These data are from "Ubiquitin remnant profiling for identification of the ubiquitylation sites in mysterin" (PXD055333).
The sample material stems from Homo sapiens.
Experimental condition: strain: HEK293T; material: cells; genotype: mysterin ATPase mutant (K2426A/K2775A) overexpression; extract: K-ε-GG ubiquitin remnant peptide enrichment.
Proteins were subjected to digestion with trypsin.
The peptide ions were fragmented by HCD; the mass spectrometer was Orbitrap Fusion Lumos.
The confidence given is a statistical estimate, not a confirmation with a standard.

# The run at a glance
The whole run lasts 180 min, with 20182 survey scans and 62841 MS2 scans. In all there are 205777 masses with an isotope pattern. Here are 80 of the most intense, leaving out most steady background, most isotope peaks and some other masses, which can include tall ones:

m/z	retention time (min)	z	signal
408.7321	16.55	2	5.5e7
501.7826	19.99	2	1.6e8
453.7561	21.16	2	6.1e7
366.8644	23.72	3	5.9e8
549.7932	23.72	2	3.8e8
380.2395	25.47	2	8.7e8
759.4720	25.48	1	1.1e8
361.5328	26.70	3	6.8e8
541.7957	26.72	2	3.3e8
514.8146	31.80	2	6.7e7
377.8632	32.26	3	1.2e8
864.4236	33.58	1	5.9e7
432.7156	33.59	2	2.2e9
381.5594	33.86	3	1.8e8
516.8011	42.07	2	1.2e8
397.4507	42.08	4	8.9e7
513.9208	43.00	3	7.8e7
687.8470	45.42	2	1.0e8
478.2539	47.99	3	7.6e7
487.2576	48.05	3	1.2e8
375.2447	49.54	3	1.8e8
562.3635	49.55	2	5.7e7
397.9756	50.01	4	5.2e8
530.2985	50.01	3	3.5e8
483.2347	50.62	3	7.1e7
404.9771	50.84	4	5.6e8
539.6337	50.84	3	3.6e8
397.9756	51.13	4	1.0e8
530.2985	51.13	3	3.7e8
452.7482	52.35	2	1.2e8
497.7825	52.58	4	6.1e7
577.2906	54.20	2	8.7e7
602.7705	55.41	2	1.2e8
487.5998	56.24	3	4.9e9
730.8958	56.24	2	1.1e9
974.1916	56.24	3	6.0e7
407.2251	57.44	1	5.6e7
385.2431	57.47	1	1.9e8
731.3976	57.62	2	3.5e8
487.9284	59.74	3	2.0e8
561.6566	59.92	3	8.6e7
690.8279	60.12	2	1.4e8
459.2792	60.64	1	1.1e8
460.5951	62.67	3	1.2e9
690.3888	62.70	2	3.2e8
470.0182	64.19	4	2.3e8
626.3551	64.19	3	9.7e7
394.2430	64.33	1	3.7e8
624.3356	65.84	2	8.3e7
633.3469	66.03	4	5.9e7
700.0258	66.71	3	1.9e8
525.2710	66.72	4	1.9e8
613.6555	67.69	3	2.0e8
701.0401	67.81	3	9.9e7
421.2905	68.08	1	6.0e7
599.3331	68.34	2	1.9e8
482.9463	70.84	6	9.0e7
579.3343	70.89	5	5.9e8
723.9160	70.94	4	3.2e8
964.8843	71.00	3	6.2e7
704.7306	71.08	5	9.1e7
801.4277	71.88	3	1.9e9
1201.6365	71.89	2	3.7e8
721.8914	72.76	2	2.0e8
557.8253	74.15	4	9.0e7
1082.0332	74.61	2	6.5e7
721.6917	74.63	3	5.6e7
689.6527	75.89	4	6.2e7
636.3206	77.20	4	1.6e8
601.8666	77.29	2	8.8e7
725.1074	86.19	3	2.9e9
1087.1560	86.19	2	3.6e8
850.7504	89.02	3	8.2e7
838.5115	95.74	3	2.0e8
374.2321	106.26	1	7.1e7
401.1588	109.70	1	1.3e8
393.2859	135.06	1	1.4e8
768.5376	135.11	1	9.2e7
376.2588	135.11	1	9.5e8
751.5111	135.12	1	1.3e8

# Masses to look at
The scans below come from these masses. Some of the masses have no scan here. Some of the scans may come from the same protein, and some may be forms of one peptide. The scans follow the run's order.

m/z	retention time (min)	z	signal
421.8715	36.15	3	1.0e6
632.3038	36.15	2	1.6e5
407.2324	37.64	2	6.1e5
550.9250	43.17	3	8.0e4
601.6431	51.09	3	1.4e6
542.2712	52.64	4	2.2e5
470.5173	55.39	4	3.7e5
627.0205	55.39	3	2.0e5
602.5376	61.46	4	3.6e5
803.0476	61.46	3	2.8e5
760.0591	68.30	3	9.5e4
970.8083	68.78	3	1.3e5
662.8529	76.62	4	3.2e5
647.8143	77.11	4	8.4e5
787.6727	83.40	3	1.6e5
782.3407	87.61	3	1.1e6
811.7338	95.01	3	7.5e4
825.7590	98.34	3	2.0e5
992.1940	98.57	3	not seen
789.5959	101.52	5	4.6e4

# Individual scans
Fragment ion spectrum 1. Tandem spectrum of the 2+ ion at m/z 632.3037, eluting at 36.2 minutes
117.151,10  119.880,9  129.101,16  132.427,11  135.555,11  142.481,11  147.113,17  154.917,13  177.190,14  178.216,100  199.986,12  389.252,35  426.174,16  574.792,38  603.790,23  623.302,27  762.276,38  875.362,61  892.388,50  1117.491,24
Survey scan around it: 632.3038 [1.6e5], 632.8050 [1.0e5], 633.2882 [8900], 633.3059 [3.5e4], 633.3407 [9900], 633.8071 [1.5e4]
Shortlist:
1. DRDMDELK[+114.0429]K, confident, 98%
Protein: Sodium/potassium-transporting ATPase subunit alpha-1 (ATP1A1, P05023)
Assigned peaks: b7 = 875.362; y8(2+) = 574.792; b6 = 762.276; y2 = 389.252; prec-H2O(2+) = 623.302; b8 = 1117.491; y1 = 147.113; y1-H2O = 129.101

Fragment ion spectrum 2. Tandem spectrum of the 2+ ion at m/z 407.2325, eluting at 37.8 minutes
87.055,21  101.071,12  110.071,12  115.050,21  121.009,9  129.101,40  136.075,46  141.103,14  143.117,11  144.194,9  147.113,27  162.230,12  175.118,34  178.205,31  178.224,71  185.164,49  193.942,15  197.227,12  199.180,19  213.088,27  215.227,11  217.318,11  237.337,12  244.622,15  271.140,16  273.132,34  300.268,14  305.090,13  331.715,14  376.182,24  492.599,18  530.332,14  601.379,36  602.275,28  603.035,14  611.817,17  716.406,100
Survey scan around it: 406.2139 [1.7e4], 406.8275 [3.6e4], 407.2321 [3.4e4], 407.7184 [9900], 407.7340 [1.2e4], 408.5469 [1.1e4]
Shortlist: no confident match

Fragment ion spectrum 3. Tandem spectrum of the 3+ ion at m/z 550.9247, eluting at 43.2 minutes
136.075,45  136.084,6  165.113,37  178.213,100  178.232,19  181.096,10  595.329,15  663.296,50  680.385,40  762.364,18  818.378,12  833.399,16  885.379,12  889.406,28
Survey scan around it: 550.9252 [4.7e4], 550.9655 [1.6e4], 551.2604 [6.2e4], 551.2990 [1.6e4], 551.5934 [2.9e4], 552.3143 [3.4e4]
Shortlist:
1. DK[+114.0429]YEPAAVSEQGDK, possible, 60%
Protein: Sodium/potassium-transporting ATPase subunit alpha-1 (ATP1A1, P05023), if the peptide is right
Assigned peaks: y6 = 663.296; Y immonium = 136.075; b7 = 889.406; y7 = 762.364; y8 = 833.399; b6 = 818.378

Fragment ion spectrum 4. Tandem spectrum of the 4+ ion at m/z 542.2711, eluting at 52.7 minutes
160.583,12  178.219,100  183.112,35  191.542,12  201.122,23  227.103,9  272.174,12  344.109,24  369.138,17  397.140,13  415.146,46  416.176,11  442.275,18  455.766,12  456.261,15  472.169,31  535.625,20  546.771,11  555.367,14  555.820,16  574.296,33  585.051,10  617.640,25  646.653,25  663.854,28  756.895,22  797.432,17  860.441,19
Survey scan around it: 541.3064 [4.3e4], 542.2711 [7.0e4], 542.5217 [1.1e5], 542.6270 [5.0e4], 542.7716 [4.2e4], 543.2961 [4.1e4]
Shortlist:
1. EVSMDDHK[+114.0429]LSLDELHRK, probable, 90%
Protein: Sodium/potassium-transporting ATPase subunit alpha-1 (ATP1A1, P05023)
Assigned peaks: y14(3+) = 617.640; y15(3+) = 646.653; a2 = 201.122; y12(3+) = 535.625; y13(2+) = 860.441; y6 = 797.432; y9(2+) = 555.820; y7(2+) = 455.766

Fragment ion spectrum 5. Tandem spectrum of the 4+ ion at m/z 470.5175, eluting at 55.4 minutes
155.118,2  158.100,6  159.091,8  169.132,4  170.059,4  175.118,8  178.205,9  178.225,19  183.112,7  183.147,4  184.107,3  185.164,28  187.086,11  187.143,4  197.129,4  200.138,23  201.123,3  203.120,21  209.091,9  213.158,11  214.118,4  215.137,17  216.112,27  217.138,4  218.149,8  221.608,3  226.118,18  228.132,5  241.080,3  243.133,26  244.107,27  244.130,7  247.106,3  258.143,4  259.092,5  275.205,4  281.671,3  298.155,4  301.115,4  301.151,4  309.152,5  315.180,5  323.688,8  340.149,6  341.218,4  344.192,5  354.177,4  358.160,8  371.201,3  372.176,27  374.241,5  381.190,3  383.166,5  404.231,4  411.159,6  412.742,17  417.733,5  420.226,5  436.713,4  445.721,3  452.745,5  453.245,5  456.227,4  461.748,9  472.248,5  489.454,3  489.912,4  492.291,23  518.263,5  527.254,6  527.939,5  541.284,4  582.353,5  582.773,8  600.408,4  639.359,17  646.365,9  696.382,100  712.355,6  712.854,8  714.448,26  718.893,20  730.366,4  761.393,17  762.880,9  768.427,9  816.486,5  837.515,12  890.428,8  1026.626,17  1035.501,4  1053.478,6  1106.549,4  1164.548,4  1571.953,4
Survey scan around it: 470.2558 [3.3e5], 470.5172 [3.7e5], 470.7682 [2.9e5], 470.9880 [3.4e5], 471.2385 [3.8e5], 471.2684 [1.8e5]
Shortlist:
1. VIMVTGDHPITAK[+114.0429]AIAK, probable, 90%
Protein: Sodium/potassium-transporting ATPase subunit alpha-1 (ATP1A1, P05023) (or a close relative)
Assigned peaks: a2 = 185.164; y2-H2O = 200.138; y13(2+) = 718.893; y9 = 1026.626; b2 = 213.158; y14(2+) = 768.427; y2 = 218.149; y7 = 816.486; y2-NH3 = 201.123

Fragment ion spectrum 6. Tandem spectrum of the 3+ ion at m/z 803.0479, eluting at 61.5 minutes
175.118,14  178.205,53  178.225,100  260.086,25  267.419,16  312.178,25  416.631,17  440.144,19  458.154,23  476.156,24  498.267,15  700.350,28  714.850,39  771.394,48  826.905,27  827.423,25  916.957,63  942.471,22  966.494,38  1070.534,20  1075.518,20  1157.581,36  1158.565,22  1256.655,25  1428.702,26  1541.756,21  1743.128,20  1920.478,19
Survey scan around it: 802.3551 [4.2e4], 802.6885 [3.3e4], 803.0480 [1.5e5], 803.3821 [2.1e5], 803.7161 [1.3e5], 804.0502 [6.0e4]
Shortlist:
1. SGDSEVYQLGDVSQK[+114.0429]TTWHR, confident, 99%
Protein: Single-stranded DNA-binding protein, mitochondrial (SSBP1, Q04837)
Assigned peaks: y14(2+) = 916.957; y12(2+) = 771.394; y11(2+) = 714.850; y15(2+) = 966.494; y8 = 1157.581; y5 = 700.350; y13-NH3(2+) = 826.905; y11 = 1428.702; b3 = 260.086; y2 = 312.178; y9 = 1256.655; b5 = 476.156; b5-H2O = 458.154; y12 = 1541.756; y7 = 1070.534; y3 = 498.267; y1 = 175.118

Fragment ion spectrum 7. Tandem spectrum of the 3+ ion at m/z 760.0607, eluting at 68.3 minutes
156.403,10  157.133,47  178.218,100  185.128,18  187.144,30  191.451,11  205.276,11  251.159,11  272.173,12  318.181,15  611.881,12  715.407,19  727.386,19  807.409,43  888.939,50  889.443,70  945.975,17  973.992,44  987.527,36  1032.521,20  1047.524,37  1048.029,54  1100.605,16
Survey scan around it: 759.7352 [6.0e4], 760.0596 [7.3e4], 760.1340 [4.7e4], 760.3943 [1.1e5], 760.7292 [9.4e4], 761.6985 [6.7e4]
Shortlist:
1. ALFGLYMSASHIASNPK[+114.0429]ASAK, likely, 80%
2. ALFGLYMSASHIASNPKASAK[+114.0429], unlikely, 10%
Protein: ER membrane protein complex subunit 2 (EMC2, Q15006)
Assigned peaks, assuming the first: y16(2+)+i = 889.443; y19(2+)+i = 1048.029; y16(2+) = 888.939; a2 = 157.133; y18(2+) = 973.992; y15(2+) = 807.409; y19(2+) = 1047.524; y9 = 987.527; y6 = 715.407; b2 = 185.128; y10 = 1100.605; internal-LFG = 318.181

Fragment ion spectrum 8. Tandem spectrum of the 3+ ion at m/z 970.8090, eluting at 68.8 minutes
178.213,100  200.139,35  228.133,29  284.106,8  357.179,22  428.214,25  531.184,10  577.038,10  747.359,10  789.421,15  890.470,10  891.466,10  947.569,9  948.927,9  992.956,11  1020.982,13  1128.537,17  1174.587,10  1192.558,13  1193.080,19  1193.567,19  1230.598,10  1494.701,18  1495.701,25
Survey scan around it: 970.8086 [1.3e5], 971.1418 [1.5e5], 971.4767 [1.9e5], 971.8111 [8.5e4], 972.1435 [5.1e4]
Shortlist:
1. NLEAVETLGSTSTIC[+57.0215]SDK[+114.0429]TGTLTQNR, probable, 90%
Protein: Sodium/potassium-transporting ATPase subunit alpha-1 (ATP1A1, P05023) (or a close relative)
Assigned peaks: a2 = 200.139; b2 = 228.133; b4 = 428.214; y12+i = 1495.701; b3 = 357.179; y12 = 1494.701; y7 = 789.421; y18(2+) = 1020.982; y21(2+) = 1192.558; y10-NH3 = 1230.598; y8+i = 891.466; y8 = 890.470

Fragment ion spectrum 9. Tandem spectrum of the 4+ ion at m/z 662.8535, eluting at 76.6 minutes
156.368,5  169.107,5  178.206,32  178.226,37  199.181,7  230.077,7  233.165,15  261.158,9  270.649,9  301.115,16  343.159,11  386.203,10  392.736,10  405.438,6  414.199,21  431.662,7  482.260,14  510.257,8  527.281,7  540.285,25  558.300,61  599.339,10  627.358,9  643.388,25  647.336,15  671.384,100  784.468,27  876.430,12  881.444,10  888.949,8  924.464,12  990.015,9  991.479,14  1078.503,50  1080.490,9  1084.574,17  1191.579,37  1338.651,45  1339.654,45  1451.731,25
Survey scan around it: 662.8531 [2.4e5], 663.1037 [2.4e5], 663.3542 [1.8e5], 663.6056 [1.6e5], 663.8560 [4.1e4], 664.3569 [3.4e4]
Shortlist:
1. RQATTIIADNIIFLSDQTKEK[+114.0429]E, likely, 75%
2. RQATTIIADNIIFLSDQTK[+114.0429]EKE, unlikely, 25%
Protein: Single-stranded DNA-binding protein, mitochondrial (SSBP1, Q04837)
Assigned peaks, assuming the first: b6 = 671.384; b5 = 558.300; y8 = 1078.503; y10+i = 1339.654; y10 = 1338.651; y9 = 1191.579; b7 = 784.468; y11 = 1451.731; b5-H2O = 540.285; a6 = 643.388; internal-IADN = 414.199; b10 = 1084.574; internal-ADN = 301.115; internal-IF-CO = 233.165; y4 = 647.336; y7 = 991.479; y15-NH3(2+) = 924.464; y6 = 876.430; internal-DNI = 343.159; b7(2+) = 392.736; b11(2+) = 599.339; internal-IF = 261.158; b5-H2O(2+) = 270.649; y14-NH3(2+) = 888.949; internal-DN = 230.077

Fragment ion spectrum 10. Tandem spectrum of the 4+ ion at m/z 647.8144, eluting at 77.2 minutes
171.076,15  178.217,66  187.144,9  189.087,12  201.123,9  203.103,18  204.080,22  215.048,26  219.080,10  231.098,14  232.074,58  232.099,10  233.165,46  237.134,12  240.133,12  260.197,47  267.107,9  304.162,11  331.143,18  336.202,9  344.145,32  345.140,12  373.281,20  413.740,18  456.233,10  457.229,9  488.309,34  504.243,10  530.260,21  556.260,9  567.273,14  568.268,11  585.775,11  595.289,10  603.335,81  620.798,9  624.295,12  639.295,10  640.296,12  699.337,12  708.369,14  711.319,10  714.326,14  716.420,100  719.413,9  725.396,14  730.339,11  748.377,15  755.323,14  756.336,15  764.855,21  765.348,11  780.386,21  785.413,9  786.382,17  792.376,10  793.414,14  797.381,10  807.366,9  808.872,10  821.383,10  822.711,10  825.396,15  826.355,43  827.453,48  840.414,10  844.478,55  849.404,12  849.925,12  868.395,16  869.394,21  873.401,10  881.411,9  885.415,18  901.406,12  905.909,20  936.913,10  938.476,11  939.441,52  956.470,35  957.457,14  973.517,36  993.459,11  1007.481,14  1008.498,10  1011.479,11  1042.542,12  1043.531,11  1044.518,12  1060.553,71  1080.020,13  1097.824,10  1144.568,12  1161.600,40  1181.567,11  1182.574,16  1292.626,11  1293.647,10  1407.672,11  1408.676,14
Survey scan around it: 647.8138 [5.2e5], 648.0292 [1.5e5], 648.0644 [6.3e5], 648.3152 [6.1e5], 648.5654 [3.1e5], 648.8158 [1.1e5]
Shortlist:
1. AC[+57.0215]VVHGSDLK[+114.0429]DMTSEQLDDILK, confident, 99%
Protein: Sodium/potassium-transporting ATPase subunit alpha-1 (ATP1A1, P05023)
Assigned peaks: y6 = 716.420; y5 = 603.335; y9 = 1060.553; b2 = 232.074; y7 = 844.478; b9 = 939.441; y7-NH3 = 827.453; y2 = 260.197; b8 = 826.355; y10 = 1161.600; y8 = 973.517; y4 = 488.309; internal-LDD = 344.145; a2 = 204.080; b13(2+) = 764.855; y3 = 373.281; b3 = 331.143; y7-H2O(2+) = 413.740; y20(3+) = 786.382; internal-TS-H2O = 171.076; y13(2+) = 825.396; b13-NH3(2+) = 756.336; b5 = 567.273; y12+i = 1408.676; b12(2+) = 714.326; y18(2+) = 1080.020; b11-NH3(2+) = 640.296; y9-H2O = 1042.542; b6 = 624.295; internal-TS = 189.087; internal-SEQ = 345.140; y10-NH3 = 1144.568; internal-VH = 237.134; y9-NH3 = 1043.531; y11 = 1292.626; b17(2+) = 993.459; y17(2+) = 1011.479; b10 = 1181.567; y12 = 1407.672; b16(2+) = 936.913; b7 = 711.319; y3(2+) = 187.144; internal-LDDI = 457.229; internal-VVH = 336.202

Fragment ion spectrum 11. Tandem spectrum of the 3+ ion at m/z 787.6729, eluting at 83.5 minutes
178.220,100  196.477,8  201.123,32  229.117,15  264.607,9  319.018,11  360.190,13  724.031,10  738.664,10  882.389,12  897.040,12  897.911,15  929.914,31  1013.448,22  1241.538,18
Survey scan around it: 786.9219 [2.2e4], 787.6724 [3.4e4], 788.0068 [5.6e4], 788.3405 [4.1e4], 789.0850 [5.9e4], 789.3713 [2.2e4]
Shortlist:
1. VENC[+57.0215]PDELYDIMK[+114.0429]M[+15.9949]C[+57.0215]WK, probable, 85%
Protein: Tyrosine-protein kinase Lyn (LYN, P07948)
Assigned peaks: a2 = 201.123; y13(2+) = 929.914; y8 = 1241.538; y13-CH4SO(2+) = 897.911; b2 = 229.117; y5 = 882.389

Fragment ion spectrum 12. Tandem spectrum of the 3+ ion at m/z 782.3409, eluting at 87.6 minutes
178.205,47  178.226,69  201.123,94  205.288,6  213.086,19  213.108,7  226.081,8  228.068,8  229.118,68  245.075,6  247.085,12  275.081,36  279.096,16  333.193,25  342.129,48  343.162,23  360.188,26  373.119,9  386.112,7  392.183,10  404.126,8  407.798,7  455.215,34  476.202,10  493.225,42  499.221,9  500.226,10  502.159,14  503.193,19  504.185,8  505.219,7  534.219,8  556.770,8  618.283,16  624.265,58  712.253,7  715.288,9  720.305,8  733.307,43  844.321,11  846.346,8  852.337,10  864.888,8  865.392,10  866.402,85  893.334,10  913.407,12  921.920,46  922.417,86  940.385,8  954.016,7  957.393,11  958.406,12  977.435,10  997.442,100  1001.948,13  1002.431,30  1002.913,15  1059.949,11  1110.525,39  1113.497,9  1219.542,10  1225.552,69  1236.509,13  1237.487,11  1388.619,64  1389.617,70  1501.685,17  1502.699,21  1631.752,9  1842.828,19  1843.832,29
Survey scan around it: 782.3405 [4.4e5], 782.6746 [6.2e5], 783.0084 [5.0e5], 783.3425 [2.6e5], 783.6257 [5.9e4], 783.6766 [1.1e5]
Relative to scan 11, this peptide measures about 16.00 Da lighter. Recurring here: scan 11's b2. Shifted by that mass, divided by the ion's charge: that scan's y5 to 866.402, y8 to 1225.552, y13(2+) to 921.920.
Shortlist:
1. VENC[+57.0215]PDELYDIMK[+114.0429]MC[+57.0215]WK, confident, 99%
Protein: Tyrosine-protein kinase Lyn (LYN, P07948)
Assigned peaks: y6 = 997.442; a2 = 201.123; y13(2+)+i = 922.417; y5 = 866.402; y9+i = 1389.617; y8 = 1225.552; b2 = 229.118; y9 = 1388.619; y4 = 624.265; internal-PDE = 342.129; y13(2+) = 921.920; internal-PDELYD = 733.307; y3 = 493.225; y7 = 1110.525; internal-NC[+57.0215] = 275.081; internal-PDEL = 455.215; y13+i = 1843.832; y2 = 333.193; b3 = 343.162; y10+i = 1502.699; b4 = 503.193; internal-PD = 213.086; y13 = 1842.828; y10 = 1501.685; internal-YD = 279.096; internal-C[+57.0215]PDE = 502.159; y13-NH3(2+) = 913.407; internal-NC[+57.0215]-CO = 247.085; b8 = 957.393; b7 = 844.321; y12-NH3(2+)+i = 865.392; y3-NH3 = 476.202; internal-LYD = 392.183; y6(2+) = 499.221; internal-C[+57.0215]PD = 373.119; internal-ENC[+57.0215] = 404.126; internal-K[+114.0429]MC[+57.0215] = 534.219; y12-NH3(2+) = 864.888; b8-NH3 = 940.385; internal-ENC[+57.0215]-H2O = 386.112; internal-DE = 245.075

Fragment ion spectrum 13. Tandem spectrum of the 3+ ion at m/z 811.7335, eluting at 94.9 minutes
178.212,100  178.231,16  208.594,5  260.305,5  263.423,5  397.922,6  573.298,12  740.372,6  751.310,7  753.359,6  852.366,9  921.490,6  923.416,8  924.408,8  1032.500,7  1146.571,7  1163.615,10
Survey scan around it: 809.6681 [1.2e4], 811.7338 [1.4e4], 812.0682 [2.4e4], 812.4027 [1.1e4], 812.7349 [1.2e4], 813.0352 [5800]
Shortlist:
1. [-17.0265]-QVEGK[+114.0429]NPVTIFSLATNEM[+15.9949]WR, probable, 90%
Protein: Single-stranded DNA-binding protein, mitochondrial (SSBP1, Q04837)
Assigned peaks: b10-H2O(2+) = 573.298; b10 = 1163.615; y6 = 852.366; y7 = 923.416; b9-H2O = 1032.500; y5 = 751.310; b10-NH3 = 1146.571; b6 = 753.359

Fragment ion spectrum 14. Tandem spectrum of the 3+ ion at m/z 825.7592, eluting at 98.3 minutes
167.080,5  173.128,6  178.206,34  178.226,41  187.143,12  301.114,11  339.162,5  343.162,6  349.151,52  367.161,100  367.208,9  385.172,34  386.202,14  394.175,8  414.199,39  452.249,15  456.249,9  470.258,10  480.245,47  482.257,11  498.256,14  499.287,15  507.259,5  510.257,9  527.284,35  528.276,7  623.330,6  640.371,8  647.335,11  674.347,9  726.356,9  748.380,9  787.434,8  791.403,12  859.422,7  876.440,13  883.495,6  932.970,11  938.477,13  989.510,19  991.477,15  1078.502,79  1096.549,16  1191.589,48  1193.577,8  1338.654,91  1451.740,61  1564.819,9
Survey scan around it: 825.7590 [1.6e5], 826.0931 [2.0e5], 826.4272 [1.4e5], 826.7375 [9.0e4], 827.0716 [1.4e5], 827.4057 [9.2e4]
Shortlist:
1. [-17.0265]-QATTIIADNIIFLSDQTKEK[+114.0429]E, likely, 75%
2. [-17.0265]-QATTIIADNIIFLSDQTK[+114.0429]EKE, unlikely, 20%
Protein: Single-stranded DNA-binding protein, mitochondrial (SSBP1, Q04837)
Assigned peaks, assuming the first: b4-H2O = 367.161; y10 = 1338.654; y8 = 1078.502; y11 = 1451.740; y9 = 1191.589; b5-H2O = 480.245; internal-IADN = 414.199; b4 = 385.172; y16(2+) = 989.510; y7 = 991.477; b5 = 498.256; y6 = 876.440; y4 = 647.335; y15(2+) = 932.970; internal-ADN = 301.114; a5 = 470.258; y12 = 1564.819; y5 = 748.380; internal-DNII = 456.249; y6-NH3 = 859.422; internal-DNI = 343.162

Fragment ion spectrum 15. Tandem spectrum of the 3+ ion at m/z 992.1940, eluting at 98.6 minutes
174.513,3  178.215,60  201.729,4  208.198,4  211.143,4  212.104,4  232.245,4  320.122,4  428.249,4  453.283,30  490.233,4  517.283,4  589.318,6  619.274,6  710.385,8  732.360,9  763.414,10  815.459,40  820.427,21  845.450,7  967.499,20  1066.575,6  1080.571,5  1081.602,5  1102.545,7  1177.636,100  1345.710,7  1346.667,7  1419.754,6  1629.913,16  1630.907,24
Shortlist:
1. LASVLVSDWMAVIRSQSSTQPAEKDKK, possible, 45%
Protein: Serine/threonine-protein phosphatase 1 regulatory subunit 10 (PPP1R10, Q96QC0), if the peptide is right
Assigned peaks: y7 = 815.459; y12 = 1346.667; b10 = 1102.545; b20(2+) = 1080.571

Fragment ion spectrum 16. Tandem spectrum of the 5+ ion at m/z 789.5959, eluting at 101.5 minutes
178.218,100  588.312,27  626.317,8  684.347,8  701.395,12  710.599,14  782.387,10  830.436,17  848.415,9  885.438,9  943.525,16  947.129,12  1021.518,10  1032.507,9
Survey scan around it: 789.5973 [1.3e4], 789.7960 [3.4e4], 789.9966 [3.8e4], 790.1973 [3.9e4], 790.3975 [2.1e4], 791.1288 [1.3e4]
Shortlist:
1. C[+57.0215]SSILLHGK[+114.0429]EQPLDEELKDAFQNAYLELGGLGER, possible, 40%
2. C[+57.0215]SSILLHGKEQPLDEELK[+114.0429]DAFQNAYLELGGLGER, unlikely, 20%
Protein: Sodium/potassium-transporting ATPase subunit alpha-1 (ATP1A1, P05023), if the peptide is right
Assigned peaks, assuming the first: y6 = 588.312; y8 = 830.436; y9 = 943.525; y7 = 701.395; b17(2+) = 1032.507; b11(2+) = 684.347

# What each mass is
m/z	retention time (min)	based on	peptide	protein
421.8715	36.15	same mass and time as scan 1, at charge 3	DRDMDELK[+114.0429]K	ATP1A1
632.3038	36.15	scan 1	DRDMDELK[+114.0429]K	ATP1A1
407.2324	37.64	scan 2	unlabelled	-
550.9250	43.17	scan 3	DK[+114.0429]YEPAAVSEQGDK (uncertain)	ATP1A1, if the peptide is right
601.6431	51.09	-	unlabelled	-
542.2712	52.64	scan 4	EVSMDDHK[+114.0429]LSLDELHRK	ATP1A1
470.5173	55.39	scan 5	VIMVTGDHPITAK[+114.0429]AIAK	ATP1A1 (or a close relative)
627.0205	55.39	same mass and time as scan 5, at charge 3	VIMVTGDHPITAK[+114.0429]AIAK	ATP1A1 (or a close relative)
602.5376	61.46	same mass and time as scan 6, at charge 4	SGDSEVYQLGDVSQK[+114.0429]TTWHR	SSBP1
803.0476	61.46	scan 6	SGDSEVYQLGDVSQK[+114.0429]TTWHR	SSBP1
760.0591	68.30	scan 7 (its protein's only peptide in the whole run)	ALFGLYMSASHIASNPK[+114.0429]ASAK (site uncertain)	EMC2 (rests on one peptide)
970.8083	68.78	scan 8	NLEAVETLGSTSTIC[+57.0215]SDK[+114.0429]TGTLTQNR	ATP1A1 (or a close relative)
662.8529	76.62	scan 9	RQATTIIADNIIFLSDQTKEK[+114.0429]E (site uncertain)	SSBP1
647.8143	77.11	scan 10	AC[+57.0215]VVHGSDLK[+114.0429]DMTSEQLDDILK	ATP1A1
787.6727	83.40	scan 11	VENC[+57.0215]PDELYDIMK[+114.0429]M[+15.9949]C[+57.0215]WK	LYN
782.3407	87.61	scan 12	VENC[+57.0215]PDELYDIMK[+114.0429]MC[+57.0215]WK	LYN
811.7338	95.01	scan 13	[-17.0265]-QVEGK[+114.0429]NPVTIFSLATNEM[+15.9949]WR	SSBP1
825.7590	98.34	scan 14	[-17.0265]-QATTIIADNIIFLSDQTKEK[+114.0429]E (site uncertain)	SSBP1
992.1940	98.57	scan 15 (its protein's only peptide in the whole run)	LASVLVSDWMAVIRSQSSTQPAEKDKK (only a guess)	PPP1R10, if the peptide is right (rests on one peptide)
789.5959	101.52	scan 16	C[+57.0215]SSILLHGK[+114.0429]EQPLDEELKDAFQNAYLELGGLGER (only a guess)	ATP1A1, if the peptide is right

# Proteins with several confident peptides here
- Scans 1, 4, 5, 8 and 10: 5 peptides of Sodium/potassium-transporting ATPase subunit alpha-1 (ATP1A1, P05023). These scans cover residues 29-54, 360-385, 613-629 and 662-683 of its 1023 residues. 2 of the peptides could also come from a close relative. Scans 3 and 16 may belong here too.
- Scans 6, 9, 13 and 14: 4 peptides of Single-stranded DNA-binding protein, mitochondrial (SSBP1, Q04837). These scans cover residues 47-86 and 127-148 of its 148 residues.